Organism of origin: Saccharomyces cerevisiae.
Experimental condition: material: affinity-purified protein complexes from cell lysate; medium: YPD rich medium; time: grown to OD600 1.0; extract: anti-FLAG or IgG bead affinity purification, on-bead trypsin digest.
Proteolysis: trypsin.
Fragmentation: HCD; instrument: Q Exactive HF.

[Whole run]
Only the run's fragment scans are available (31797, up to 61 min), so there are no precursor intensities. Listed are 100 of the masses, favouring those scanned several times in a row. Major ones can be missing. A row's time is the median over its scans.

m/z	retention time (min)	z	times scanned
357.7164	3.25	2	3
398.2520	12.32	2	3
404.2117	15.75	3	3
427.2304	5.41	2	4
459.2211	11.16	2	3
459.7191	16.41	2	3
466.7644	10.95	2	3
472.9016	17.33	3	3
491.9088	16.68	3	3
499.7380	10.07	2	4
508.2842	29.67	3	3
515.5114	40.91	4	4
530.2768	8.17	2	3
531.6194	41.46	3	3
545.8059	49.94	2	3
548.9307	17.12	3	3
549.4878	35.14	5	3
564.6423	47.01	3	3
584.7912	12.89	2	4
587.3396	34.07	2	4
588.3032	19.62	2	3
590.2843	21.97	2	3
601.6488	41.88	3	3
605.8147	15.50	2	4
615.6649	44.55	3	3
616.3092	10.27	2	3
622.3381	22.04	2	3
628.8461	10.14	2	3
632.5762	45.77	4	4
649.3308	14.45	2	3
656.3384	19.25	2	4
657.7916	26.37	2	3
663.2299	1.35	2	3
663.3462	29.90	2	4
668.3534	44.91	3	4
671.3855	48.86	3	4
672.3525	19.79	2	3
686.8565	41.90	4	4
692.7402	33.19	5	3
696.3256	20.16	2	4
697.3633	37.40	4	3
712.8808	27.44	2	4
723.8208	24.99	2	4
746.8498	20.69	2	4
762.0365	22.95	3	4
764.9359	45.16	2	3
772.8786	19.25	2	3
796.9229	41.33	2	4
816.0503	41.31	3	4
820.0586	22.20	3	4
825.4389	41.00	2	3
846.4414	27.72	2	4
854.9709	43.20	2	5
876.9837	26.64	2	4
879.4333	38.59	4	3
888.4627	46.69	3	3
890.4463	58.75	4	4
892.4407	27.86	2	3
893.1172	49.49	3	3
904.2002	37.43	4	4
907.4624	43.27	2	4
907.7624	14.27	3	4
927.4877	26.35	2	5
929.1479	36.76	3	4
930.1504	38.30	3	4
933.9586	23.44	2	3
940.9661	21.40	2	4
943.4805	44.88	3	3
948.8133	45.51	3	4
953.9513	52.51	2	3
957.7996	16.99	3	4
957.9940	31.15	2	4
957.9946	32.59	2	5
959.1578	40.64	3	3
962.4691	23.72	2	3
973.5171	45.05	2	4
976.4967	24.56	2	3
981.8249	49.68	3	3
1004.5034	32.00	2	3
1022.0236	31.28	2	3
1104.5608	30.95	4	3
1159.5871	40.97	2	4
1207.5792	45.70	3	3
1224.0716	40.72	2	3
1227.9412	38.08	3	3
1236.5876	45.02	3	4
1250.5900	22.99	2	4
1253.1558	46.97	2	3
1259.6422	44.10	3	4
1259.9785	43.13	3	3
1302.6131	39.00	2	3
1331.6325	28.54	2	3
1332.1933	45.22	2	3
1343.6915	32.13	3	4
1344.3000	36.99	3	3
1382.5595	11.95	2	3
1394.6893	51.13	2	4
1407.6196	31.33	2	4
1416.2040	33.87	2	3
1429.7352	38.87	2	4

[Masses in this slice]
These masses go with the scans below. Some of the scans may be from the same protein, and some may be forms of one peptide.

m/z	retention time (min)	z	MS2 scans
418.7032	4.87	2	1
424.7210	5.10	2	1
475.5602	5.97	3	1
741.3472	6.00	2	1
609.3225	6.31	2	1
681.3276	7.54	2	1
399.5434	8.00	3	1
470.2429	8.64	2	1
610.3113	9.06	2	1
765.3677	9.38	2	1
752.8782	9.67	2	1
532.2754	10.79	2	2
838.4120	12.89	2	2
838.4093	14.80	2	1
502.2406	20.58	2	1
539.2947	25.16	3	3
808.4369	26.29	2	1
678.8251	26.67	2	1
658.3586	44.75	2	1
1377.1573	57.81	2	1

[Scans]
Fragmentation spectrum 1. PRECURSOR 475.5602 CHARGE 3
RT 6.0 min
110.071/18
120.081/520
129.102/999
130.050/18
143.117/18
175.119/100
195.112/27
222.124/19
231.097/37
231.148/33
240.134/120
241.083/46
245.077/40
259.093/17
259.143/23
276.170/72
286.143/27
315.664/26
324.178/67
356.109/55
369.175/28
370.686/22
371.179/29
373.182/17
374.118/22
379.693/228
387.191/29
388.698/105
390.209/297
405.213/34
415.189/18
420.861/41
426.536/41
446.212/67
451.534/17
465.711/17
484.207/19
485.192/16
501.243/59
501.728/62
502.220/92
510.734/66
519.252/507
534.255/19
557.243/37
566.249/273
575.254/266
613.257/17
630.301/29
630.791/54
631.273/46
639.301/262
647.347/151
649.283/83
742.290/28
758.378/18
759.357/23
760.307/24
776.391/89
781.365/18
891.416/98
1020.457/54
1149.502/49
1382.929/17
Proposed peptide: FKEEDEKESQR (confidence 99%)
Source protein: Heat shock protein SSA2 (SSA2, P10592) (or a close relative)
Peak labels:
110.071/18 "?"
120.081/520 "immonium F"
129.102/999 "?"
130.050/18 "?"
143.117/18 "?"
175.119/100 "y1"
195.112/27 "?"
222.124/19 "?"
231.097/37 "int(EE-CO)"
231.148/33 "?"
240.134/120 "?"
241.083/46 "int(EE-H2O)"
245.077/40 "int(ED)"
259.093/17 "int(EE)"
259.143/23 "b2-NH3"
276.170/72 "b2"
286.143/27 "?"
315.664/26 "y5-NH3^2+"
324.178/67 "y5^2+"
356.109/55 "int(EED-H2O)"
369.175/28 "?"
370.686/22 "?"
371.179/29 "?"
373.182/17 "y3-NH3"
374.118/22 "int(EED)"
379.693/228 "y6-H2O^2+"
387.191/29 "?"
388.698/105 "y6^2+"
390.209/297 "y3"
405.213/34 "b3"
415.189/18 "?"
420.861/41 "?"
426.536/41 "y10^3+"
446.212/67 "y7^2+"
451.534/17 "?"
465.711/17 "?"
484.207/19 "?"
485.192/16 "?"
501.243/59 "y4-H2O"
501.728/62 "y8-H2O^2+"
502.220/92 "y4-NH3"
510.734/66 "y8^2+"
519.252/507 "y4"
534.255/19 "b4"
557.243/37 "?"
566.249/273 "y9-H2O^2+"
575.254/266 "y9^2+"
613.257/17 "?"
630.301/29 "y10-H2O^2+"
630.791/54 "y10-NH3^2+"
631.273/46 "b5-H2O"
639.301/262 "y10^2+"
647.347/151 "y5"
649.283/83 "b5"
742.290/28 "?"
758.378/18 "y6-H2O"
759.357/23 "y6-NH3"
760.307/24 "b6-H2O"
776.391/89 "y6"
781.365/18 "?"
891.416/98 "y7"
1020.457/54 "y8"
1149.502/49 "y9"
1382.929/17 "?"

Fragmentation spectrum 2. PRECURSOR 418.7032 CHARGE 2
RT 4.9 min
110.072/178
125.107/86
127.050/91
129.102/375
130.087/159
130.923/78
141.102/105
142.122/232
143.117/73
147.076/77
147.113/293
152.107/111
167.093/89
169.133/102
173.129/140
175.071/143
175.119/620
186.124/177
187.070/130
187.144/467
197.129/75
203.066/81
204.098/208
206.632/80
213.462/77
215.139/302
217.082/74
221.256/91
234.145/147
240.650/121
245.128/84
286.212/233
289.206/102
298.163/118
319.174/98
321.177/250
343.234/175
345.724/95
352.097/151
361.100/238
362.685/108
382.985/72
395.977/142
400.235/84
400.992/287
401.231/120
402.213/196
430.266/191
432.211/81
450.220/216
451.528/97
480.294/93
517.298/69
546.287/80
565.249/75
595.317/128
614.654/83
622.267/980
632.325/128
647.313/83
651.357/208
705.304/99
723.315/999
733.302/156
Proposed peptide: LTGDESSK (confidence 99%)
Source protein: Heat shock protein SSA2 (SSA2, P10592) (or a close relative)
Peak labels:
110.072/178 "?"
125.107/86 "?"
127.050/91 "?"
129.102/375 "y1-H2O"
130.087/159 "y1-NH3"
130.923/78 "?"
141.102/105 "?"
142.122/232 "?"
143.117/73 "?"
147.076/77 "?"
147.113/293 "y1"
152.107/111 "?"
167.093/89 "?"
169.133/102 "?"
173.129/140 "?"
175.071/143 "?"
175.119/620 "?"
186.124/177 "?"
187.070/130 "?"
187.144/467 "a2"
197.129/75 "b2-H2O"
203.066/81 "?"
204.098/208 "?"
206.632/80 "?"
213.462/77 "?"
215.139/302 "b2"
217.082/74 "?"
221.256/91 "?"
234.145/147 "y2"
240.650/121 "?"
245.128/84 "?"
286.212/233 "?"
289.206/102 "?"
298.163/118 "?"
319.174/98 "?"
321.177/250 "y3"
343.234/175 "?"
345.724/95 "?"
352.097/151 "?"
361.100/238 "?"
362.685/108 "?"
382.985/72 "?"
395.977/142 "?"
400.235/84 "?"
400.992/287 "?"
401.231/120 "?"
402.213/196 "?"
430.266/191 "?"
432.211/81 "y4-H2O"
450.220/216 "y4"
451.528/97 "?"
480.294/93 "?"
517.298/69 "?"
546.287/80 "?"
565.249/75 "y5"
595.317/128 "?"
614.654/83 "?"
622.267/980 "y6"
632.325/128 "?"
647.313/83 "?"
651.357/208 "?"
705.304/99 "y7-H2O"
723.315/999 "y7"
733.302/156 "?"

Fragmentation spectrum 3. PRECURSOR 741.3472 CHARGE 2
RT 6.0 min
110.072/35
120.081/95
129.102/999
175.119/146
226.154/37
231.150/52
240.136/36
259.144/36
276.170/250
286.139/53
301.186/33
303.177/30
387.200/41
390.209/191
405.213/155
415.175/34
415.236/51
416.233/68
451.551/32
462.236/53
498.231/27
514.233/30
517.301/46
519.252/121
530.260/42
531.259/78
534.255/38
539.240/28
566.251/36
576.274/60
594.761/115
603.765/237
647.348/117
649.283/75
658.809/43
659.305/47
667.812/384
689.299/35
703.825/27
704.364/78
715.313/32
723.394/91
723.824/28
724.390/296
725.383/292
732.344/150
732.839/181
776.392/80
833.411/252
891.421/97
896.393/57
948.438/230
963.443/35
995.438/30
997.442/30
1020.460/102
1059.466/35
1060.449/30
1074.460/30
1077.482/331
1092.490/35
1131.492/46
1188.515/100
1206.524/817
Relative to scan 1, the neutral mass is about 57.02 Da heavier. The peaks in common include scan 1's b2, b3, b4, b5, y1, y3, y4 and y5. Moved by the same mass, divided by the ion's charge: scan 1's y6 to 833.411, y7 to 948.438, y8 to 1077.482, y8^2+ to 539.240, y9 to 1206.524.
Proposed peptide: FKEEDE(+57.02)KESQR (confidence 60%); else FKEEDEK(+57.02)ESQR (confidence 10%); else something unlisted (confidence 30%)
The doubt is over which residue is modified.
Source protein: Heat shock protein SSA2 (SSA2, P10592) (or a close relative), if the peptide is right
Peak labels, taking the likeliest candidate:
110.072/35 "?"
120.081/95 "immonium F"
129.102/999 "?"
175.119/146 "y1"
226.154/37 "?"
231.150/52 "?"
240.136/36 "?"
259.144/36 "b2-NH3"
276.170/250 "b2"
286.139/53 "?"
301.186/33 "?"
303.177/30 "y2"
387.200/41 "b3-H2O"
390.209/191 "y3"
405.213/155 "b3"
415.175/34 "?"
415.236/51 "?"
416.233/68 "?"
451.551/32 "?"
462.236/53 "?"
498.231/27 "?"
514.233/30 "?"
517.301/46 "?"
519.252/121 "y4"
530.260/42 "?"
531.259/78 "?"
534.255/38 "b4"
539.240/28 "y8^2+"
566.251/36 "?"
576.274/60 "?"
594.761/115 "y9-H2O^2+"
603.765/237 "y9^2+"
647.348/117 "y5"
649.283/75 "b5"
658.809/43 "y10-H2O^2+"
659.305/47 "y10-NH3^2+"
667.812/384 "y10^2+"
689.299/35 "?"
703.825/27 "?"
704.364/78 "?"
715.313/32 "?"
723.394/91 "?"
723.824/28 "?"
724.390/296 "?"
725.383/292 "?"
732.344/150 "precursor-H2O^2+"
732.839/181 "precursor-NH3^2+"
776.392/80 "?"
833.411/252 "y6"
891.421/97 "?"
896.393/57 "?"
948.438/230 "y7"
963.443/35 "b7"
995.438/30 "?"
997.442/30 "?"
1020.460/102 "?"
1059.466/35 "y8-H2O"
1060.449/30 "y8-NH3"
1074.460/30 "?"
1077.482/331 "y8"
1092.490/35 "b8"
1131.492/46 "?"
1188.515/100 "y9-H2O"
1206.524/817 "y9"

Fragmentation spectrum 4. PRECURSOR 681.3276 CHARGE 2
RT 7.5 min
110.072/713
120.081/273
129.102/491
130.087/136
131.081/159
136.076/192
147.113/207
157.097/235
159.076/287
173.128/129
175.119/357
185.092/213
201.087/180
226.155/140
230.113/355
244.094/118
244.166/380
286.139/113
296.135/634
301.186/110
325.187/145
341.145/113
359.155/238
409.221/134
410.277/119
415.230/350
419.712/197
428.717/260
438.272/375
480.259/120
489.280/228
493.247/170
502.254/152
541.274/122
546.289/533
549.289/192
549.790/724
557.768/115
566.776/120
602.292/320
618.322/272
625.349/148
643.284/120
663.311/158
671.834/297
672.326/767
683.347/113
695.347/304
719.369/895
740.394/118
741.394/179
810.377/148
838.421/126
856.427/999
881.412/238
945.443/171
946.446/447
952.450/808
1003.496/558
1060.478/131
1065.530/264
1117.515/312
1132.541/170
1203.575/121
Proposed peptide: SAAEFHTESVQR (confidence 99%)
Source protein: Asparagine synthetase [glutamine-hydrolyzing] 2 (ASN2, P49090) (or a close relative)
Peak labels:
110.072/713 "immonium H"
120.081/273 "immonium F"
129.102/491 "?"
130.087/136 "?"
131.081/159 "a2"
136.076/192 "?"
147.113/207 "?"
157.097/235 "?"
159.076/287 "b2"
173.128/129 "?"
175.119/357 "y1"
185.092/213 "?"
201.087/180 "int(AE)"
226.155/140 "?"
230.113/355 "b3"
244.094/118 "?"
244.166/380 "?"
286.139/113 "?"
296.135/634 "?"
301.186/110 "?"
325.187/145 "?"
341.145/113 "b4-H2O"
359.155/238 "b4"
409.221/134 "?"
410.277/119 "?"
415.230/350 "?"
419.712/197 "y7-H2O^2+"
428.717/260 "y7^2+"
438.272/375 "?"
480.259/120 "?"
489.280/228 "y4"
493.247/170 "y8-H2O^2+"
502.254/152 "y8^2+"
541.274/122 "?"
546.289/533 "?"
549.289/192 "?"
549.790/724 "?"
557.768/115 "y9-H2O^2+"
566.776/120 "y9^2+"
602.292/320 "y10^2+"
618.322/272 "y5"
625.349/148 "?"
643.284/120 "b6"
663.311/158 "?"
671.834/297 "?"
672.326/767 "precursor-H2O^2+"
683.347/113 "?"
695.347/304 "?"
719.369/895 "y6"
740.394/118 "?"
741.394/179 "?"
810.377/148 "?"
838.421/126 "y7-H2O"
856.427/999 "y7"
881.412/238 "?"
945.443/171 "?"
946.446/447 "?"
952.450/808 "?"
1003.496/558 "y8"
1060.478/131 "?"
1065.530/264 "?"
1117.515/312 "?"
1132.541/170 "y9"
1203.575/121 "y10"

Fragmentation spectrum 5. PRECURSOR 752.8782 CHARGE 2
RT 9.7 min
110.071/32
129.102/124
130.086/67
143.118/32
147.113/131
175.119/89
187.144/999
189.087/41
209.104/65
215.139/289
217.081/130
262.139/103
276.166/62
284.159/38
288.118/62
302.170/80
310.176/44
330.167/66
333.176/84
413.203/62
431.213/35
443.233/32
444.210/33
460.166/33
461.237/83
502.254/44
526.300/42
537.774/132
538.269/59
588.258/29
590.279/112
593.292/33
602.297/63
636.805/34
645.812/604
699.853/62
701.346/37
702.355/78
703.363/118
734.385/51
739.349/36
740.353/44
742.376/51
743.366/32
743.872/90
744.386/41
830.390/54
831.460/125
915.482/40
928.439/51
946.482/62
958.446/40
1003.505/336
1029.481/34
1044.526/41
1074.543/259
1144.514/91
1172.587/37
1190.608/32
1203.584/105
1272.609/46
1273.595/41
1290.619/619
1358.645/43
Proposed peptide: TISEAGDKLEQADK (confidence 99%)
Source protein: Heat shock protein SSA2 (SSA2, P10592) (or a close relative)
Peak labels:
110.071/32 "?"
129.102/124 "y1-H2O"
130.086/67 "y1-NH3"
143.118/32 "?"
147.113/131 "y1"
175.119/89 "?"
187.144/999 "a2"
189.087/41 "int(SE-CO)"
209.104/65 "?"
215.139/289 "b2"
217.081/130 "int(SE)"
262.139/103 "y2"
276.166/62 "?"
284.159/38 "b3-H2O"
288.118/62 "int(SEA)"
302.170/80 "b3"
310.176/44 "?"
330.167/66 "int(ISE)"
333.176/84 "y3"
413.203/62 "b4-H2O"
431.213/35 "b4"
443.233/32 "?"
444.210/33 "y4-NH3"
460.166/33 "?"
461.237/83 "y4"
502.254/44 "b5"
526.300/42 "?"
537.774/132 "y10^2+"
538.269/59 "?"
588.258/29 "?"
590.279/112 "y5"
593.292/33 "y11-H2O^2+"
602.297/63 "y11^2+"
636.805/34 "y12-H2O^2+"
645.812/604 "y12^2+"
699.853/62 "?"
701.346/37 "?"
702.355/78 "y13^2+"
703.363/118 "y6"
734.385/51 "?"
739.349/36 "?"
740.353/44 "?"
742.376/51 "?"
743.366/32 "?"
743.872/90 "precursor-H2O^2+"
744.386/41 "?"
830.390/54 "?"
831.460/125 "y7"
915.482/40 "b9"
928.439/51 "?"
946.482/62 "y8"
958.446/40 "?"
1003.505/336 "y9"
1029.481/34 "?"
1044.526/41 "b10"
1074.543/259 "y10"
1144.514/91 "?"
1172.587/37 "b11"
1190.608/32 "?"
1203.584/105 "y11"
1272.609/46 "y12-H2O"
1273.595/41 "y12-NH3"
1290.619/619 "y12"
1358.645/43 "b13"

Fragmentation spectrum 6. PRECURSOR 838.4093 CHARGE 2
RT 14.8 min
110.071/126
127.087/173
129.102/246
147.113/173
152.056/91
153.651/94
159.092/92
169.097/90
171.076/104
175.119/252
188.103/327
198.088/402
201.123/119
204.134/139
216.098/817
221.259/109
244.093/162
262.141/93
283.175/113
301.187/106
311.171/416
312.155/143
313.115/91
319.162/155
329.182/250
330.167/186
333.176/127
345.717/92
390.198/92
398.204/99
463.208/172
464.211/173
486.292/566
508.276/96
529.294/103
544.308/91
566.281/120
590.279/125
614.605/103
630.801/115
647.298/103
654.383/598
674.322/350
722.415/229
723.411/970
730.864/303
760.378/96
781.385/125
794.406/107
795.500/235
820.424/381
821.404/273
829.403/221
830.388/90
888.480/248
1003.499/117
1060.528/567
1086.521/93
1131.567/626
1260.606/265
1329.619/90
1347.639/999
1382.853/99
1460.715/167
Proposed peptide: NTISEAGDKLE(+57.02)QADK (confidence 35%); else NTISEAGDKLEQAD(+57.02)K (confidence 30%); else something unlisted (confidence 35%)
The doubt is over which residue is modified.
Source protein: Heat shock protein SSA2 (SSA2, P10592) (or a close relative), if the peptide is right
Peak labels, taking the likeliest candidate:
110.071/126 "?"
127.087/173 "?"
129.102/246 "y1-H2O"
147.113/173 "y1"
152.056/91 "?"
153.651/94 "?"
159.092/92 "?"
169.097/90 "?"
171.076/104 "?"
175.119/252 "?"
188.103/327 "a2"
198.088/402 "b2-H2O"
201.123/119 "int(IS)"
204.134/139 "?"
216.098/817 "b2"
221.259/109 "?"
244.093/162 "int(AGD)"
262.141/93 "y2"
283.175/113 "?"
301.187/106 "a3"
311.171/416 "b3-H2O"
312.155/143 "b3-NH3"
313.115/91 "?"
319.162/155 "?"
329.182/250 "b3"
330.167/186 "int(ISE)"
333.176/127 "y3"
345.717/92 "?"
390.198/92 "?"
398.204/99 "b4-H2O"
463.208/172 "?"
464.211/173 "?"
486.292/566 "?"
508.276/96 "?"
529.294/103 "?"
544.308/91 "?"
566.281/120 "y10^2+"
590.279/125 "?"
614.605/103 "?"
630.801/115 "y11^2+"
647.298/103 "y5"
654.383/598 "?"
674.322/350 "y12^2+"
722.415/229 "?"
723.411/970 "?"
730.864/303 "y13^2+"
760.378/96 "y6"
781.385/125 "y14^2+"
794.406/107 "?"
795.500/235 "?"
820.424/381 "?"
821.404/273 "?"
829.403/221 "precursor-H2O^2+"
830.388/90 "?"
888.480/248 "y7"
1003.499/117 "y8"
1060.528/567 "y9"
1086.521/93 "?"
1131.567/626 "y10"
1260.606/265 "y11"
1329.619/90 "y12-H2O"
1347.639/999 "y12"
1382.853/99 "?"
1460.715/167 "y13"

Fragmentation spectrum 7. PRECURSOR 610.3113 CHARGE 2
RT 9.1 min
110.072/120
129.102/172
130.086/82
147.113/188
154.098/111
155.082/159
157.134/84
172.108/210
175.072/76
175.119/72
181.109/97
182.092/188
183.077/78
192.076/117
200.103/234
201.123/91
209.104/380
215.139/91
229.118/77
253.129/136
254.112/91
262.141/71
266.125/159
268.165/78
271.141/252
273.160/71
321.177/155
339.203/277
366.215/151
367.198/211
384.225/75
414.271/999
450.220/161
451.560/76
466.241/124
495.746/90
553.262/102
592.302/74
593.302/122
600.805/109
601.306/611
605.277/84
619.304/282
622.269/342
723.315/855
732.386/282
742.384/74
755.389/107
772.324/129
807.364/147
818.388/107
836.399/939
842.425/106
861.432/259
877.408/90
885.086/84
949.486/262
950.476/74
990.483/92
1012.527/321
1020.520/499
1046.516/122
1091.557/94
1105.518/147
Relative to scan 2, this peptide measures about 383.22 Da heavier. The peaks in common include scan 2's y1, y3, y4, y6 and y7.
Proposed peptide: QAAILTGDESSK (confidence 99%)
Source protein: Heat shock protein SSA2 (SSA2, P10592) (or a close relative)
Peak labels:
110.072/120 "?"
129.102/172 "y1-H2O"
130.086/82 "y1-NH3"
147.113/188 "y1"
154.098/111 "?"
155.082/159 "?"
157.134/84 "?"
172.108/210 "a2"
175.072/76 "int(SS)"
175.119/72 "?"
181.109/97 "?"
182.092/188 "b2-H2O"
183.077/78 "b2-NH3"
192.076/117 "?"
200.103/234 "b2"
201.123/91 "?"
209.104/380 "?"
215.139/91 "int(LT)"
229.118/77 "?"
253.129/136 "b3-H2O"
254.112/91 "b3-NH3"
262.141/71 "?"
266.125/159 "?"
268.165/78 "?"
271.141/252 "b3"
273.160/71 "?"
321.177/155 "y3"
339.203/277 "?"
366.215/151 "b4-H2O"
367.198/211 "b4-NH3"
384.225/75 "b4"
414.271/999 "?"
450.220/161 "y4"
451.560/76 "?"
466.241/124 "y9-H2O^2+"
495.746/90 "?"
553.262/102 "?"
592.302/74 "?"
593.302/122 "?"
600.805/109 "?"
601.306/611 "precursor-H2O^2+"
605.277/84 "?"
619.304/282 "?"
622.269/342 "y6"
723.315/855 "y7"
732.386/282 "?"
742.384/74 "?"
755.389/107 "?"
772.324/129 "?"
807.364/147 "?"
818.388/107 "y8-H2O"
836.399/939 "y8"
842.425/106 "?"
861.432/259 "?"
877.408/90 "?"
885.086/84 "?"
949.486/262 "y9"
950.476/74 "?"
990.483/92 "?"
1012.527/321 "?"
1020.520/499 "y10"
1046.516/122 "?"
1091.557/94 "y11"
1105.518/147 "?"

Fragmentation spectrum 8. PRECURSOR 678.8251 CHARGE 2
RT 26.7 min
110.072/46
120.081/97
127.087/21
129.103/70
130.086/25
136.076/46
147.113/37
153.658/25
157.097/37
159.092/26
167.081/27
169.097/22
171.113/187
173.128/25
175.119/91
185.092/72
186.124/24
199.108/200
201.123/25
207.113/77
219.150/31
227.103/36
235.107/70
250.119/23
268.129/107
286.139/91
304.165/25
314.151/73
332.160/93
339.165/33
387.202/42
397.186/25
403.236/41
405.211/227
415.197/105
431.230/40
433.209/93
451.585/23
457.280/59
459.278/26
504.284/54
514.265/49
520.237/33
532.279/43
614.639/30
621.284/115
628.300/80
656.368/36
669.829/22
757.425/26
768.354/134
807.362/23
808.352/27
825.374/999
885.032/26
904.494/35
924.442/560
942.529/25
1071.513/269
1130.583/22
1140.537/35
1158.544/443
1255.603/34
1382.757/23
Proposed peptide: TPSFVGFTDTER (confidence 99%)
Source protein: Heat shock protein SSA2 (SSA2, P10592)
Peak labels:
110.072/46 "?"
120.081/97 "immonium F"
127.087/21 "?"
129.103/70 "int(VG-CO)"
130.086/25 "?"
136.076/46 "?"
147.113/37 "?"
153.658/25 "?"
157.097/37 "int(VG)"
159.092/26 "?"
167.081/27 "int(PS-H2O)"
169.097/22 "?"
171.113/187 "a2"
173.128/25 "?"
175.119/91 "y1"
185.092/72 "int(PS)"
186.124/24 "?"
199.108/200 "b2"
201.123/25 "?"
207.113/77 "int(SF-CO)"
219.150/31 "?"
227.103/36 "?"
235.107/70 "int(SF)"
250.119/23 "?"
268.129/107 "b3-H2O"
286.139/91 "b3"
304.165/25 "y2"
314.151/73 "int(PSF-H2O)"
332.160/93 "int(PSF)"
339.165/33 "?"
387.202/42 "y3-H2O"
397.186/25 "?"
403.236/41 "?"
405.211/227 "y3"
415.197/105 "b4-H2O"
431.230/40 "int(PSFV)"
433.209/93 "b4"
451.585/23 "?"
457.280/59 "?"
459.278/26 "?"
504.284/54 "a5"
514.265/49 "b5-H2O"
520.237/33 "y4"
532.279/43 "b5"
614.639/30 "?"
621.284/115 "y5"
628.300/80 "y11^2+"
656.368/36 "?"
669.829/22 "?"
757.425/26 "?"
768.354/134 "y6"
807.362/23 "y7-H2O"
808.352/27 "y7-NH3"
825.374/999 "y7"
885.032/26 "?"
904.494/35 "?"
924.442/560 "y8"
942.529/25 "?"
1071.513/269 "y9"
1130.583/22 "?"
1140.537/35 "y10-H2O"
1158.544/443 "y10"
1255.603/34 "y11"
1382.757/23 "?"

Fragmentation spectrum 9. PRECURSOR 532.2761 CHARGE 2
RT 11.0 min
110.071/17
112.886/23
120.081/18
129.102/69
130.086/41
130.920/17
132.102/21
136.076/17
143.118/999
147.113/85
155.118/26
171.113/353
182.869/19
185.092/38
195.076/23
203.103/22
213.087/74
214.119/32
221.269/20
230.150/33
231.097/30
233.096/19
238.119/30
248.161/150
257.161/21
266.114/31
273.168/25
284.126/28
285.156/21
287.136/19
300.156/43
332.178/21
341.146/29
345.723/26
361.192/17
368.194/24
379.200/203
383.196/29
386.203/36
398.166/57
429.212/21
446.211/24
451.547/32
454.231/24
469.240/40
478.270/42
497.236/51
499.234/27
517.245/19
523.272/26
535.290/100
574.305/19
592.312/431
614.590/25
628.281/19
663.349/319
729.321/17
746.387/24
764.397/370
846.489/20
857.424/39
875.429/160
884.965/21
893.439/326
Proposed peptide: GIETAGGVMTK (confidence 99%)
Source protein: Heat shock protein SSA2 (SSA2, P10592) (or a close relative)
Peak labels:
110.071/17 "?"
112.886/23 "?"
120.081/18 "?"
129.102/69 "y1-H2O"
130.086/41 "y1-NH3"
130.920/17 "?"
132.102/21 "?"
136.076/17 "?"
143.118/999 "a2"
147.113/85 "y1"
155.118/26 "?"
171.113/353 "b2"
182.869/19 "?"
185.092/38 "?"
195.076/23 "?"
203.103/22 "int(ET-CO)"
213.087/74 "int(ET-H2O)"
214.119/32 "int(GGV)"
221.269/20 "?"
230.150/33 "y2-H2O"
231.097/30 "int(ET)"
233.096/19 "int(MT)"
238.119/30 "?"
248.161/150 "y2"
257.161/21 "?"
266.114/31 "?"
273.168/25 "?"
284.126/28 "?"
285.156/21 "int(AGGV)"
287.136/19 "int(TAGG)"
300.156/43 "b3"
332.178/21 "y7^2+"
341.146/29 "?"
345.723/26 "?"
361.192/17 "y3-H2O"
368.194/24 "?"
379.200/203 "y3"
383.196/29 "b4-H2O"
386.203/36 "?"
398.166/57 "?"
429.212/21 "?"
446.211/24 "?"
451.547/32 "?"
454.231/24 "b5-H2O"
469.240/40 "?"
478.270/42 "y4"
497.236/51 "?"
499.234/27 "?"
517.245/19 "?"
523.272/26 "precursor-H2O^2+"
535.290/100 "y5"
574.305/19 "y6-H2O"
592.312/431 "y6"
614.590/25 "?"
628.281/19 "?"
663.349/319 "y7"
729.321/17 "?"
746.387/24 "y8-H2O"
764.397/370 "y8"
846.489/20 "?"
857.424/39 "?"
875.429/160 "y9-H2O"
884.965/21 "?"
893.439/326 "y9"

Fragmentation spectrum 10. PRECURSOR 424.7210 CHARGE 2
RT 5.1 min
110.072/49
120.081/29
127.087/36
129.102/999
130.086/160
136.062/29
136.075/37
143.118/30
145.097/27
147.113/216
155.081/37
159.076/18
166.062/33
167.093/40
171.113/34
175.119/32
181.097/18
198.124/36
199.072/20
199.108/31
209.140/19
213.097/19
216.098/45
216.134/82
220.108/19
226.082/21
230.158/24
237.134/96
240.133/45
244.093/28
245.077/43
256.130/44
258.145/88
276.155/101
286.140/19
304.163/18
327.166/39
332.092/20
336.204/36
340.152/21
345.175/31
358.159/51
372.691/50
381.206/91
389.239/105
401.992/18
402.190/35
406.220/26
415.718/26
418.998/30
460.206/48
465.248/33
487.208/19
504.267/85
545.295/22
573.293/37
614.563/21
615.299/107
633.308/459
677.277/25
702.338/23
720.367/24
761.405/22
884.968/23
Proposed peptide: SKEDIEK (confidence 75%); else SKEDLEK (confidence 25%)
I/L variants: identical fragment masses.
Source protein: Heat shock protein SSA2 (SSA2, P10592) (or a close relative)
Peak labels, taking the likeliest candidate:
110.072/49 "?"
120.081/29 "?"
127.087/36 "?"
129.102/999 "y1-H2O"
130.086/160 "y1-NH3"
136.062/29 "?"
136.075/37 "?"
143.118/30 "?"
145.097/27 "?"
147.113/216 "y1"
155.081/37 "?"
159.076/18 "?"
166.062/33 "?"
167.093/40 "?"
171.113/34 "?"
175.119/32 "?"
181.097/18 "?"
198.124/36 "b2-H2O"
199.072/20 "?"
199.108/31 "b2-NH3"
209.140/19 "?"
213.097/19 "?"
216.098/45 "?"
216.134/82 "b2"
220.108/19 "?"
226.082/21 "?"
230.158/24 "?"
237.134/96 "?"
240.133/45 "?"
244.093/28 "?"
245.077/43 "int(ED)"
256.130/44 "?"
258.145/88 "y2-H2O"
276.155/101 "y2"
286.140/19 "?"
304.163/18 "?"
327.166/39 "b3-H2O"
332.092/20 "?"
336.204/36 "?"
340.152/21 "int(EDI-H2O)"
345.175/31 "b3"
358.159/51 "int(EDI)"
372.691/50 "y6-NH3^2+"
381.206/91 "y6^2+"
389.239/105 "y3"
401.992/18 "?"
402.190/35 "?"
406.220/26 "?"
415.718/26 "precursor-H2O^2+"
418.998/30 "?"
460.206/48 "b4"
465.248/33 "?"
487.208/19 "?"
504.267/85 "y4"
545.295/22 "a5"
573.293/37 "b5"
614.563/21 "?"
615.299/107 "y5-H2O"
633.308/459 "y5"
677.277/25 "?"
702.338/23 "b6"
720.367/24 "?"
761.405/22 "y6"
884.968/23 "?"

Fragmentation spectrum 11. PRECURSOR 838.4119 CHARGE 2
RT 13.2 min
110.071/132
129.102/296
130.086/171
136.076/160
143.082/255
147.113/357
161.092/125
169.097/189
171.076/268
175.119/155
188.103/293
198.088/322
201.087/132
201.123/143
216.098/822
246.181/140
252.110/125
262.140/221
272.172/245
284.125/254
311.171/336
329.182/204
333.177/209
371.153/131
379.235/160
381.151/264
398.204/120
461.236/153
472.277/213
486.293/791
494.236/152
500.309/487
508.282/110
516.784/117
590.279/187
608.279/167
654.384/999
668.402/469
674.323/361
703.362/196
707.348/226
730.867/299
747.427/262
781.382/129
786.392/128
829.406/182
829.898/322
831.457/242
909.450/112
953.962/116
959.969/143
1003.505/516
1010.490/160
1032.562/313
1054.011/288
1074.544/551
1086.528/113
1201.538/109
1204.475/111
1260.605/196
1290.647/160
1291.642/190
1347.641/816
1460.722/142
Against scan 5, this peptide measures about 171.07 Da heavier. Recurring here: that scan's y2, y3, y4, y5, y6, y7, y9 and y10.
Proposed peptide: NTISE(+57.02)AGDKLEQADK (confidence 90%)
Source protein: Heat shock protein SSA2 (SSA2, P10592) (or a close relative)
Peak labels:
110.071/132 "?"
129.102/296 "y1-H2O"
130.086/171 "y1-NH3"
136.076/160 "?"
143.082/255 "?"
147.113/357 "y1"
161.092/125 "?"
169.097/189 "?"
171.076/268 "?"
175.119/155 "?"
188.103/293 "a2"
198.088/322 "b2-H2O"
201.087/132 "?"
201.123/143 "int(IS)"
216.098/822 "b2"
246.181/140 "?"
252.110/125 "?"
262.140/221 "y2"
272.172/245 "?"
284.125/254 "?"
311.171/336 "b3-H2O"
329.182/204 "b3"
333.177/209 "y3"
371.153/131 "?"
379.235/160 "?"
381.151/264 "?"
398.204/120 "b4-H2O"
461.236/153 "y4"
472.277/213 "?"
486.293/791 "?"
494.236/152 "?"
500.309/487 "?"
508.282/110 "?"
516.784/117 "?"
590.279/187 "y5"
608.279/167 "?"
654.384/999 "?"
668.402/469 "?"
674.323/361 "y12^2+"
703.362/196 "y6"
707.348/226 "?"
730.867/299 "y13^2+"
747.427/262 "?"
781.382/129 "y14^2+"
786.392/128 "?"
829.406/182 "precursor-H2O^2+"
829.898/322 "precursor-NH3^2+"
831.457/242 "y7"
909.450/112 "?"
953.962/116 "?"
959.969/143 "?"
1003.505/516 "y9"
1010.490/160 "?"
1032.562/313 "?"
1054.011/288 "?"
1074.544/551 "y10"
1086.528/113 "?"
1201.538/109 "?"
1204.475/111 "?"
1260.605/196 "y11"
1290.647/160 "?"
1291.642/190 "?"
1347.641/816 "y12"
1460.722/142 "y13"

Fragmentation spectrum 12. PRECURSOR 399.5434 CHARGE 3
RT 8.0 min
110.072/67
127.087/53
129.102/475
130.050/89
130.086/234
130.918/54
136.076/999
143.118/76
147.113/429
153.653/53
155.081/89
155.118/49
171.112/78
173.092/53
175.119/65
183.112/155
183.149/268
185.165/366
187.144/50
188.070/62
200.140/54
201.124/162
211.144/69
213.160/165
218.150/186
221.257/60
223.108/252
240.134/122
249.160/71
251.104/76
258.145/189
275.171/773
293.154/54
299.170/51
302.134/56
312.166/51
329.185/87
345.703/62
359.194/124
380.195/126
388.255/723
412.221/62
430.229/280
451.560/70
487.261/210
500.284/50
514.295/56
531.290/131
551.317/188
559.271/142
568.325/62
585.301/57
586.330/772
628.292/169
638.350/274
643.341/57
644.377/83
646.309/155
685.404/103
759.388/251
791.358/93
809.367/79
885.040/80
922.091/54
Proposed peptide: KETAESYLGAK (confidence 99%)
Source protein: Heat shock protein SSA2 (SSA2, P10592) (or a close relative)
Peak labels:
110.072/67 "?"
127.087/53 "?"
129.102/475 "y1-H2O"
130.050/89 "?"
130.086/234 "y1-NH3"
130.918/54 "?"
136.076/999 "immonium Y"
143.118/76 "int(LG-CO)"
147.113/429 "y1"
153.653/53 "?"
155.081/89 "int(TA-H2O)"
155.118/49 "?"
171.112/78 "int(LG)"
173.092/53 "int(TA)"
175.119/65 "?"
183.112/155 "?"
183.149/268 "?"
185.165/366 "?"
187.144/50 "?"
188.070/62 "?"
200.140/54 "y2-H2O"
201.124/162 "y2-NH3"
211.144/69 "?"
213.160/165 "?"
218.150/186 "y2"
221.257/60 "?"
223.108/252 "int(SY-CO)"
240.134/122 "b2-H2O"
249.160/71 "?"
251.104/76 "int(SY)"
258.145/189 "b2"
275.171/773 "y3"
293.154/54 "?"
299.170/51 "?"
302.134/56 "int(ETA)"
312.166/51 "?"
329.185/87 "?"
345.703/62 "?"
359.194/124 "b3"
380.195/126 "?"
388.255/723 "y4"
412.221/62 "b4-H2O"
430.229/280 "b4"
451.560/70 "?"
487.261/210 "?"
500.284/50 "?"
514.295/56 "?"
531.290/131 "?"
551.317/188 "y5"
559.271/142 "b5"
568.325/62 "?"
585.301/57 "?"
586.330/772 "?"
628.292/169 "b6-H2O"
638.350/274 "y6"
643.341/57 "?"
644.377/83 "?"
646.309/155 "b6"
685.404/103 "?"
759.388/251 "?"
791.358/93 "b7-H2O"
809.367/79 "b7"
885.040/80 "?"
922.091/54 "?"

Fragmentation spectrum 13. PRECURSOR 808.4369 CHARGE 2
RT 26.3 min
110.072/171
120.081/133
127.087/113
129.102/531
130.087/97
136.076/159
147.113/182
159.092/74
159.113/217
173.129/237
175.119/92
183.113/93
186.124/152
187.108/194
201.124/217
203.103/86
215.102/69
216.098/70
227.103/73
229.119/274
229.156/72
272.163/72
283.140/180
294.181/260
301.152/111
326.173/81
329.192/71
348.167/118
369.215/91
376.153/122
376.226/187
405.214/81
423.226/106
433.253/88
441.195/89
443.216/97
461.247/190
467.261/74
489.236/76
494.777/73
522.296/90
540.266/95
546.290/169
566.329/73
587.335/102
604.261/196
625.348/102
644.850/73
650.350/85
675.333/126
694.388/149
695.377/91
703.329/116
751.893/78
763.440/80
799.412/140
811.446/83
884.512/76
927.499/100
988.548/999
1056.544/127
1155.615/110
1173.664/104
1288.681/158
Proposed peptide: IDVDGKPQIQVEFK (confidence 99%)
Source protein: Heat shock protein SSA2 (SSA2, P10592) (or a close relative)
Peak labels:
110.072/171 "?"
120.081/133 "immonium F"
127.087/113 "?"
129.102/531 "y1-H2O"
130.087/97 "y1-NH3"
136.076/159 "?"
147.113/182 "y1"
159.092/74 "?"
159.113/217 "?"
173.129/237 "?"
175.119/92 "?"
183.113/93 "?"
186.124/152 "?"
187.108/194 "?"
201.124/217 "a2"
203.103/86 "?"
215.102/69 "?"
216.098/70 "?"
227.103/73 "?"
229.119/274 "b2"
229.156/72 "?"
272.163/72 "?"
283.140/180 "?"
294.181/260 "y2"
301.152/111 "int(DGK)"
326.173/81 "?"
329.192/71 "?"
348.167/118 "?"
369.215/91 "?"
376.153/122 "?"
376.226/187 "?"
405.214/81 "y3-H2O"
423.226/106 "y3"
433.253/88 "?"
441.195/89 "?"
443.216/97 "b4"
461.247/190 "?"
467.261/74 "int(PQIQ)"
489.236/76 "?"
494.777/73 "y8^2+"
522.296/90 "y4"
540.266/95 "?"
546.290/169 "?"
566.329/73 "int(PQIQV)"
587.335/102 "y10^2+"
604.261/196 "?"
625.348/102 "?"
644.850/73 "y11^2+"
650.350/85 "y5"
675.333/126 "?"
694.388/149 "y12^2+"
695.377/91 "int(PQIQVE)"
703.329/116 "?"
751.893/78 "y13^2+"
763.440/80 "y6"
799.412/140 "?"
811.446/83 "?"
884.512/76 "?"
927.499/100 "?"
988.548/999 "y8"
1056.544/127 "?"
1155.615/110 "?"
1173.664/104 "y10"
1288.681/158 "y11"

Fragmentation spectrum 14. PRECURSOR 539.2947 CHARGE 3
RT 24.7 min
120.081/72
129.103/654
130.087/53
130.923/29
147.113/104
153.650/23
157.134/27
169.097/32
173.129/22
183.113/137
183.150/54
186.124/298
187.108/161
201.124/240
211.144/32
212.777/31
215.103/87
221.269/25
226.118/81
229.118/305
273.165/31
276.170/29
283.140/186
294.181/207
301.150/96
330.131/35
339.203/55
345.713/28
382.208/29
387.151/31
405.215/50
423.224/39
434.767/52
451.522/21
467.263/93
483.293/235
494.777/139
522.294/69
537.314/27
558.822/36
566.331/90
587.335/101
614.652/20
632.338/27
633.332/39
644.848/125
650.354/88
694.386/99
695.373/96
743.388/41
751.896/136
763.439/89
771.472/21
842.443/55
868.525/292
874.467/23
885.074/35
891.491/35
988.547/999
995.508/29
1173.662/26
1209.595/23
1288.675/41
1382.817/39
Same neutral mass as scan 13, in a different charge state, but 2 min earlier. The peaks in common include that scan's y6, y8, y8^2+, y10, y10^2+, y11^2+, y12^2+ and y13^2+.
Proposed peptide: IDVDGKPQIQVEFK (confidence 99%)
Source protein: Heat shock protein SSA2 (SSA2, P10592) (or a close relative)
Peak labels:
120.081/72 "immonium F"
129.103/654 "y1-H2O"
130.087/53 "y1-NH3"
130.923/29 "?"
147.113/104 "y1"
153.650/23 "?"
157.134/27 "?"
169.097/32 "?"
173.129/22 "?"
183.113/137 "?"
183.150/54 "?"
186.124/298 "int(GK)"
187.108/161 "int(DV-CO)"
201.124/240 "a2"
211.144/32 "?"
212.777/31 "?"
215.103/87 "int(DV)"
221.269/25 "?"
226.118/81 "int(PQ)"
229.118/305 "b2"
273.165/31 "?"
276.170/29 "y2-H2O"
283.140/186 "?"
294.181/207 "y2"
301.150/96 "int(DGK)"
330.131/35 "int(DVD)"
339.203/55 "int(PQI)"
345.713/28 "?"
382.208/29 "?"
387.151/31 "int(DVDG)"
405.215/50 "y3-H2O"
423.224/39 "y3"
434.767/52 "?"
451.522/21 "?"
467.263/93 "int(PQIQ)"
483.293/235 "?"
494.777/139 "y8^2+"
522.294/69 "y4"
537.314/27 "?"
558.822/36 "y9^2+"
566.331/90 "int(PQIQV)"
587.335/101 "y10^2+"
614.652/20 "?"
632.338/27 "y5-H2O"
633.332/39 "?"
644.848/125 "y11^2+"
650.354/88 "y5"
694.386/99 "y12^2+"
695.373/96 "int(PQIQVE)"
743.388/41 "y13-NH3^2+"
751.896/136 "y13^2+"
763.439/89 "y6"
771.472/21 "?"
842.443/55 "?"
868.525/292 "?"
874.467/23 "y7-NH3"
885.074/35 "?"
891.491/35 "y7"
988.547/999 "y8"
995.508/29 "?"
1173.662/26 "y10"
1209.595/23 "?"
1288.675/41 "?"
1382.817/39 "?"

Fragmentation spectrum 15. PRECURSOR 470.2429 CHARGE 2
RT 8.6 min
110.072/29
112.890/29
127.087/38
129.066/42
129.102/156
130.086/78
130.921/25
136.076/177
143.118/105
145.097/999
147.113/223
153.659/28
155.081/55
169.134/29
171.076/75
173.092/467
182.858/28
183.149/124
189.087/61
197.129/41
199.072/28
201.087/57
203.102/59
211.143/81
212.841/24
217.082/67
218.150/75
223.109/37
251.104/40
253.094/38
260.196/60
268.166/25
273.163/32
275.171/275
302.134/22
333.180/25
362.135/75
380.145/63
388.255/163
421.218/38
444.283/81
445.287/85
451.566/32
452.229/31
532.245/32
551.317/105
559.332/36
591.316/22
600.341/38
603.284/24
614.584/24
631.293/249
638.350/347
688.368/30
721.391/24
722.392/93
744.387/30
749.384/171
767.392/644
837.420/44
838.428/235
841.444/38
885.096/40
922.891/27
Compared with scan 12, the neutral mass is about 257.14 Da lighter. Shared peaks include scan 12's y1, y2, y3, y4, y5 and y6. Shifted by that mass: that scan's b4 to 173.092 (b2 here), b5 to 302.134 (b3 here).
Proposed peptide: TAESYLGAK (confidence 99%)
Source protein: Heat shock protein SSA2 (SSA2, P10592) (or a close relative)
Peak labels:
110.072/29 "?"
112.890/29 "?"
127.087/38 "?"
129.066/42 "int(GA)"
129.102/156 "y1-H2O"
130.086/78 "y1-NH3"
130.921/25 "?"
136.076/177 "immonium Y"
143.118/105 "?"
145.097/999 "a2"
147.113/223 "y1"
153.659/28 "?"
155.081/55 "b2-H2O"
169.134/29 "?"
171.076/75 "?"
173.092/467 "b2"
182.858/28 "?"
183.149/124 "?"
189.087/61 "int(ES-CO)"
197.129/41 "?"
199.072/28 "int(ES-H2O)"
201.087/57 "int(AE)"
203.102/59 "?"
211.143/81 "?"
212.841/24 "?"
217.082/67 "int(ES)"
218.150/75 "y2"
223.109/37 "int(SY-CO)"
251.104/40 "int(SY)"
253.094/38 "?"
260.196/60 "?"
268.166/25 "?"
273.163/32 "?"
275.171/275 "y3"
302.134/22 "b3"
333.180/25 "?"
362.135/75 "int(ESY-H2O)"
380.145/63 "int(ESY)"
388.255/163 "y4"
421.218/38 "?"
444.283/81 "?"
445.287/85 "?"
451.566/32 "?"
452.229/31 "?"
532.245/32 "?"
551.317/105 "y5"
559.332/36 "?"
591.316/22 "?"
600.341/38 "?"
603.284/24 "?"
614.584/24 "?"
631.293/249 "?"
638.350/347 "y6"
688.368/30 "?"
721.391/24 "?"
722.392/93 "?"
744.387/30 "?"
749.384/171 "y7-H2O"
767.392/644 "y7"
837.420/44 "?"
838.428/235 "y8"
841.444/38 "?"
885.096/40 "?"
922.891/27 "?"

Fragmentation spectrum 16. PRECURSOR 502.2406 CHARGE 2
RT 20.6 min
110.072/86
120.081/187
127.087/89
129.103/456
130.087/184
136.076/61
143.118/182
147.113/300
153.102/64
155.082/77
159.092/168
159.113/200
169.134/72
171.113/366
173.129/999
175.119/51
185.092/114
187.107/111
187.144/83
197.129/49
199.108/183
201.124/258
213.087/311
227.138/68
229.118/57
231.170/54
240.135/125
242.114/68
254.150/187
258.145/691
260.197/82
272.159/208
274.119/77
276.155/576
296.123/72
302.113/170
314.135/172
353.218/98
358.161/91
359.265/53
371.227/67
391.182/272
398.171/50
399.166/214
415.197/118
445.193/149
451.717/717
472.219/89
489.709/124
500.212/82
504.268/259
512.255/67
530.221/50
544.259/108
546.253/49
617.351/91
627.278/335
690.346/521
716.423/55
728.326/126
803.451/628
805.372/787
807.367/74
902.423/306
Proposed peptide: TPDWLDEK (confidence 99%)
Source protein: Asparagine synthetase [glutamine-hydrolyzing] 2 (ASN2, P49090) (or a close relative)
Peak labels:
110.072/86 "?"
120.081/187 "?"
127.087/89 "?"
129.103/456 "y1-H2O"
130.087/184 "y1-NH3"
136.076/61 "?"
143.118/182 "?"
147.113/300 "y1"
153.102/64 "?"
155.082/77 "?"
159.092/168 "immonium W"
159.113/200 "?"
169.134/72 "?"
171.113/366 "a2"
173.129/999 "?"
175.119/51 "?"
185.092/114 "int(PD-CO)"
187.107/111 "?"
187.144/83 "?"
197.129/49 "?"
199.108/183 "b2"
201.124/258 "int(LD-CO)"
213.087/311 "int(PD)"
227.138/68 "?"
229.118/57 "int(LD)"
231.170/54 "?"
240.135/125 "?"
242.114/68 "?"
254.150/187 "?"
258.145/691 "y2-H2O"
260.197/82 "?"
272.159/208 "?"
274.119/77 "int(DW-CO)"
276.155/576 "y2"
296.123/72 "b3-H2O"
302.113/170 "int(DW)"
314.135/172 "b3"
353.218/98 "?"
358.161/91 "int(LDE)"
359.265/53 "?"
371.227/67 "?"
391.182/272 "y3"
398.171/50 "?"
399.166/214 "int(PDW)"
415.197/118 "int(DWL)"
445.193/149 "?"
451.717/717 "y7^2+"
472.219/89 "a4"
489.709/124 "?"
500.212/82 "b4"
504.268/259 "y4"
512.255/67 "int(PDWL)"
530.221/50 "?"
544.259/108 "?"
546.253/49 "?"
617.351/91 "?"
627.278/335 "int(PDWLD)"
690.346/521 "y5"
716.423/55 "?"
728.326/126 "b6"
803.451/628 "?"
805.372/787 "y6"
807.367/74 "?"
902.423/306 "y7"

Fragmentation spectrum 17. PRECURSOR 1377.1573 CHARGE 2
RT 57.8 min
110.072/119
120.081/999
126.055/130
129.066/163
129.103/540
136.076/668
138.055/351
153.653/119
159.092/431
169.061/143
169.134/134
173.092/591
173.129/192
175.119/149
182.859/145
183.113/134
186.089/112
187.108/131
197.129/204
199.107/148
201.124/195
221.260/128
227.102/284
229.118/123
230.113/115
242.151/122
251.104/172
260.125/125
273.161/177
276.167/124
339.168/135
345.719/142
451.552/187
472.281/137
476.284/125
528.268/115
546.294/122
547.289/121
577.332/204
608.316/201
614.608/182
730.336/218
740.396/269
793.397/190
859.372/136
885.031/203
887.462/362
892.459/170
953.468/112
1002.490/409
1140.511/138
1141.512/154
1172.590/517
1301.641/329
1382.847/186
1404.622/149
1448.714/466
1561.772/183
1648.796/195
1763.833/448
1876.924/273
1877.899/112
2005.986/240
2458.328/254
Proposed peptide: SSSAQTSVEIDSLFEGIDFYTSITR (confidence 99%)
Source protein: Heat shock protein SSA2 (SSA2, P10592) (or a close relative)
Peak labels:
110.072/119 "?"
120.081/999 "immonium F"
126.055/130 "?"
129.066/163 "?"
129.103/540 "?"
136.076/668 "immonium Y"
138.055/351 "?"
153.653/119 "?"
159.092/431 "?"
169.061/143 "?"
169.134/134 "?"
173.092/591 "?"
173.129/192 "int(SL-CO)"
175.119/149 "y1"
182.859/145 "?"
183.113/134 "int(SL-H2O)"
186.089/112 "?"
187.108/131 "int(SV)"
197.129/204 "?"
199.107/148 "?"
201.124/195 "int(SL)"
221.260/128 "?"
227.102/284 "?"
229.118/123 "int(VE)"
230.113/115 "int(QT)"
242.151/122 "?"
251.104/172 "?"
260.125/125 "?"
273.161/177 "?"
276.167/124 "y2"
339.168/135 "?"
345.719/142 "?"
451.552/187 "?"
472.281/137 "?"
476.284/125 "y4"
528.268/115 "?"
546.294/122 "?"
547.289/121 "?"
577.332/204 "y5"
608.316/201 "?"
614.608/182 "?"
730.336/218 "b8-H2O"
740.396/269 "y6"
793.397/190 "?"
859.372/136 "b9-H2O"
885.031/203 "?"
887.462/362 "y7"
892.459/170 "?"
953.468/112 "?"
1002.490/409 "y8"
1140.511/138 "?"
1141.512/154 "?"
1172.590/517 "y10"
1301.641/329 "y11"
1382.847/186 "?"
1404.622/149 "?"
1448.714/466 "y12"
1561.772/183 "y13"
1648.796/195 "y14"
1763.833/448 "y15"
1876.924/273 "y16"
1877.899/112 "?"
2005.986/240 "y17"
2458.328/254 "?"

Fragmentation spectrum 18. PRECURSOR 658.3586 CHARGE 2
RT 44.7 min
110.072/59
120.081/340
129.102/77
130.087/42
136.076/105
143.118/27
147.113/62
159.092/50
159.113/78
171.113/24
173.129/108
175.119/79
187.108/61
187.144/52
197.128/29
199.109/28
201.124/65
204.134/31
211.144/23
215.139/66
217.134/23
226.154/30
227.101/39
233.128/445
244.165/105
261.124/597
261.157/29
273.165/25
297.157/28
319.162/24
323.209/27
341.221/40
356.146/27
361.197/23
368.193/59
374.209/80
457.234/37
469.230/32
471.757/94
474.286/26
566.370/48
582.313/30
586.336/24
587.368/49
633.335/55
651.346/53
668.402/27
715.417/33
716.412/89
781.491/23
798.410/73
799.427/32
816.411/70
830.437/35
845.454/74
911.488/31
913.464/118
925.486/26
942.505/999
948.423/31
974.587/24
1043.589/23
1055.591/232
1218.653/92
Proposed peptide: PYLPEEILWR (confidence 99%)
Source protein: Asparagine synthetase [glutamine-hydrolyzing] 2 (ASN2, P49090) (or a close relative)
Peak labels:
110.072/59 "?"
120.081/340 "?"
129.102/77 "?"
130.087/42 "?"
136.076/105 "immonium Y"
143.118/27 "?"
147.113/62 "?"
159.092/50 "immonium W"
159.113/78 "?"
171.113/24 "?"
173.129/108 "?"
175.119/79 "y1"
187.108/61 "?"
187.144/52 "?"
197.128/29 "?"
199.109/28 "int(PE-CO)"
201.124/65 "?"
204.134/31 "?"
211.144/23 "int(LP)"
215.139/66 "?"
217.134/23 "?"
226.154/30 "?"
227.101/39 "int(PE)"
233.128/445 "a2"
244.165/105 "?"
261.124/597 "b2"
261.157/29 "?"
273.165/25 "?"
297.157/28 "?"
319.162/24 "?"
323.209/27 "?"
341.221/40 "?"
356.146/27 "int(PEE)"
361.197/23 "y2"
368.193/59 "?"
374.209/80 "b3"
457.234/37 "?"
469.230/32 "int(LPEE)"
471.757/94 "y7^2+"
474.286/26 "y3"
566.370/48 "?"
582.313/30 "int(PEEIL)"
586.336/24 "?"
587.368/49 "y4"
633.335/55 "?"
651.346/53 "?"
668.402/27 "?"
715.417/33 "?"
716.412/89 "y5"
781.491/23 "?"
798.410/73 "?"
799.427/32 "?"
816.411/70 "?"
830.437/35 "?"
845.454/74 "y6"
911.488/31 "?"
913.464/118 "?"
925.486/26 "y7-NH3"
942.505/999 "y7"
948.423/31 "?"
974.587/24 "?"
1043.589/23 "?"
1055.591/232 "y8"
1218.653/92 "y9"

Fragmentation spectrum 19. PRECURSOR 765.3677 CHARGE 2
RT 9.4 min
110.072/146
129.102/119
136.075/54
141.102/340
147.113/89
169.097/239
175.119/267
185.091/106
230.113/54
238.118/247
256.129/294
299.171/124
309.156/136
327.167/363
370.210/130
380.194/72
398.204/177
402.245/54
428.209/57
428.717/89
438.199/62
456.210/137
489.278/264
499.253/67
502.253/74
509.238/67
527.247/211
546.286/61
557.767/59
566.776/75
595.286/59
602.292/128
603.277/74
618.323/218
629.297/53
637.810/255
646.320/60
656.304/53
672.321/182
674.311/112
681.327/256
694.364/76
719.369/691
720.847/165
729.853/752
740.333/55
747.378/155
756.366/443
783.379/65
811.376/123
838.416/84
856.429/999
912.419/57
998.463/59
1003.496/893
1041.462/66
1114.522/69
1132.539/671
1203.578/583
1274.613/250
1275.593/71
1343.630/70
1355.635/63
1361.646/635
Compared with scan 4, this peptide measures about 168.08 Da heavier. Shared peaks include scan 4's y7, y7^2+, y8, y8^2+, y9, y9^2+, y10 and y10^2+. Moved by the same mass: scan 4's b3 to 398.204 (b5 here), b4 to 527.247 (b6 here), b6 to 811.376 (b8 here).
Proposed peptide: APSAAEFHTESVQR (confidence 99%)
Source protein: Asparagine synthetase [glutamine-hydrolyzing] 2 (ASN2, P49090) (or a close relative)
Peak labels:
110.072/146 "immonium H"
129.102/119 "?"
136.075/54 "?"
141.102/340 "a2"
147.113/89 "?"
169.097/239 "b2"
175.119/267 "y1"
185.091/106 "int(PS)"
230.113/54 "int(SAA)"
238.118/247 "b3-H2O"
256.129/294 "b3"
299.171/124 "a4"
309.156/136 "b4-H2O"
327.167/363 "b4"
370.210/130 "a5"
380.194/72 "b5-H2O"
398.204/177 "b5"
402.245/54 "y3"
428.209/57 "?"
428.717/89 "y7^2+"
438.199/62 "?"
456.210/137 "int(PSAAE)"
489.278/264 "y4"
499.253/67 "a6"
502.253/74 "y8^2+"
509.238/67 "b6-H2O"
527.247/211 "b6"
546.286/61 "?"
557.767/59 "y9-H2O^2+"
566.776/75 "y9^2+"
595.286/59 "?"
602.292/128 "y10^2+"
603.277/74 "int(PSAAEF)"
618.323/218 "y5"
629.297/53 "y11-NH3^2+"
637.810/255 "y11^2+"
646.320/60 "a7"
656.304/53 "b7-H2O"
672.321/182 "y12-H2O^2+"
674.311/112 "b7"
681.327/256 "y12^2+"
694.364/76 "?"
719.369/691 "y6"
720.847/165 "y13-H2O^2+"
729.853/752 "y13^2+"
740.333/55 "?"
747.378/155 "?"
756.366/443 "precursor-H2O^2+"
783.379/65 "a8"
811.376/123 "b8"
838.416/84 "y7-H2O"
856.429/999 "y7"
912.419/57 "b9"
998.463/59 "?"
1003.496/893 "y8"
1041.462/66 "b10"
1114.522/69 "y9-H2O"
1132.539/671 "y9"
1203.578/583 "y10"
1274.613/250 "y11"
1275.593/71 "?"
1343.630/70 "y12-H2O"
1355.635/63 "b13"
1361.646/635 "y12"

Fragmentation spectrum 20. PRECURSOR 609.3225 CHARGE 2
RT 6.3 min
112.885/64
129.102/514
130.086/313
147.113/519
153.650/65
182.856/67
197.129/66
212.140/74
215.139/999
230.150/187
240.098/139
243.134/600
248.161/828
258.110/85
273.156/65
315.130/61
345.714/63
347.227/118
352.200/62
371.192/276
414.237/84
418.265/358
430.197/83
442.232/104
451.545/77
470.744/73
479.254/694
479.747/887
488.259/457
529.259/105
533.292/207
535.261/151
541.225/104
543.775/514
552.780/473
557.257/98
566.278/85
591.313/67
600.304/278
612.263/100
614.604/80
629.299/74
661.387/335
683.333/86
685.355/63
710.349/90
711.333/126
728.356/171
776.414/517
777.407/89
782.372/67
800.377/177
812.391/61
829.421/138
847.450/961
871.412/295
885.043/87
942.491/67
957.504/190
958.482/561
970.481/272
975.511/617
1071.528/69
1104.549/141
Proposed peptide: LEQADKDAVTK (confidence 99%)
Source protein: Heat shock protein SSA2 (SSA2, P10592)
Peak labels:
112.885/64 "?"
129.102/514 "y1-H2O"
130.086/313 "y1-NH3"
147.113/519 "y1"
153.650/65 "?"
182.856/67 "?"
197.129/66 "?"
212.140/74 "?"
215.139/999 "a2"
230.150/187 "y2-H2O"
240.098/139 "int(EQ-H2O)"
243.134/600 "b2"
248.161/828 "y2"
258.110/85 "int(EQ)"
273.156/65 "?"
315.130/61 "int(QAD)"
345.714/63 "?"
347.227/118 "y3"
352.200/62 "?"
371.192/276 "b3"
414.237/84 "a4"
418.265/358 "y4"
430.197/83 "?"
442.232/104 "b4"
451.545/77 "?"
470.744/73 "?"
479.254/694 "y9-H2O^2+"
479.747/887 "y9-NH3^2+"
488.259/457 "y9^2+"
529.259/105 "a5"
533.292/207 "y5"
535.261/151 "?"
541.225/104 "?"
543.775/514 "y10-H2O^2+"
552.780/473 "y10^2+"
557.257/98 "b5"
566.278/85 "?"
591.313/67 "?"
600.304/278 "?"
612.263/100 "?"
614.604/80 "?"
629.299/74 "?"
661.387/335 "y6"
683.333/86 "?"
685.355/63 "b6"
710.349/90 "?"
711.333/126 "?"
728.356/171 "?"
776.414/517 "y7"
777.407/89 "?"
782.372/67 "b7-H2O"
800.377/177 "b7"
812.391/61 "?"
829.421/138 "?"
847.450/961 "y8"
871.412/295 "b8"
885.043/87 "?"
942.491/67 "a9"
957.504/190 "y9-H2O"
958.482/561 "y9-NH3"
970.481/272 "b9"
975.511/617 "y9"
1071.528/69 "b10"
1104.549/141 "y10"

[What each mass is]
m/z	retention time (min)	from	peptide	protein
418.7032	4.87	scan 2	LTGDESSK	SSA2 (or a close relative)
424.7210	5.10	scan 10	SKEDIEK (I or L uncertain)	SSA2 (or a close relative)
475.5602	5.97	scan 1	FKEEDEKESQR	SSA2 (or a close relative)
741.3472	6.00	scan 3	FKEEDE(+57.02)KESQR (uncertain)	SSA2 (or a close relative), if the peptide is right
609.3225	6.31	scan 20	LEQADKDAVTK	SSA2
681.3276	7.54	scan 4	SAAEFHTESVQR	ASN2 (or a close relative)
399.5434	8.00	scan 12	KETAESYLGAK	SSA2 (or a close relative)
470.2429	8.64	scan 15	TAESYLGAK	SSA2 (or a close relative)
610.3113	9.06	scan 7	QAAILTGDESSK	SSA2 (or a close relative)
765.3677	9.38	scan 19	APSAAEFHTESVQR	ASN2 (or a close relative)
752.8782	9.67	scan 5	TISEAGDKLEQADK	SSA2 (or a close relative)
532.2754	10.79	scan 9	GIETAGGVMTK	SSA2 (or a close relative)
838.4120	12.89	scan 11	NTISE(+57.02)AGDKLEQADK	SSA2 (or a close relative)
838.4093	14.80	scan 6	NTISEAGDKLE(+57.02)QADK (only a guess)	SSA2 (or a close relative), if the peptide is right
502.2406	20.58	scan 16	TPDWLDEK	ASN2 (or a close relative)
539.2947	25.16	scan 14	IDVDGKPQIQVEFK	SSA2 (or a close relative)
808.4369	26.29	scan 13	IDVDGKPQIQVEFK	SSA2 (or a close relative)
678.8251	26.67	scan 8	TPSFVGFTDTER	SSA2
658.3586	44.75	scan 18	PYLPEEILWR	ASN2 (or a close relative)
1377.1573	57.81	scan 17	SSSAQTSVEIDSLFEGIDFYTSITR	SSA2 (or a close relative)

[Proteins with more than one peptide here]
- Scans 1, 2, 5, 7, 8, 9, 10, 11, 12, 13, 14, 15, 17 and 20: 13 peptides of Heat shock protein SSA2 (SSA2, P10592). These scans cover residues 36-47, 93-106, 126-136, 272-296, 373-384, 399-409, 508-514, 522-532 and 548-567 of its 639 residues. 11 of the peptides could also come from a close relative. Scans 3 and 6 may belong here too.
- Scans 4, 16, 18 and 19: 4 peptides of Asparagine synthetase [glutamine-hydrolyzing] 2 (ASN2, P49090). These scans cover residues 193-200, 382-395 and 467-476 of its 572 residues. Each could also come from a close relative.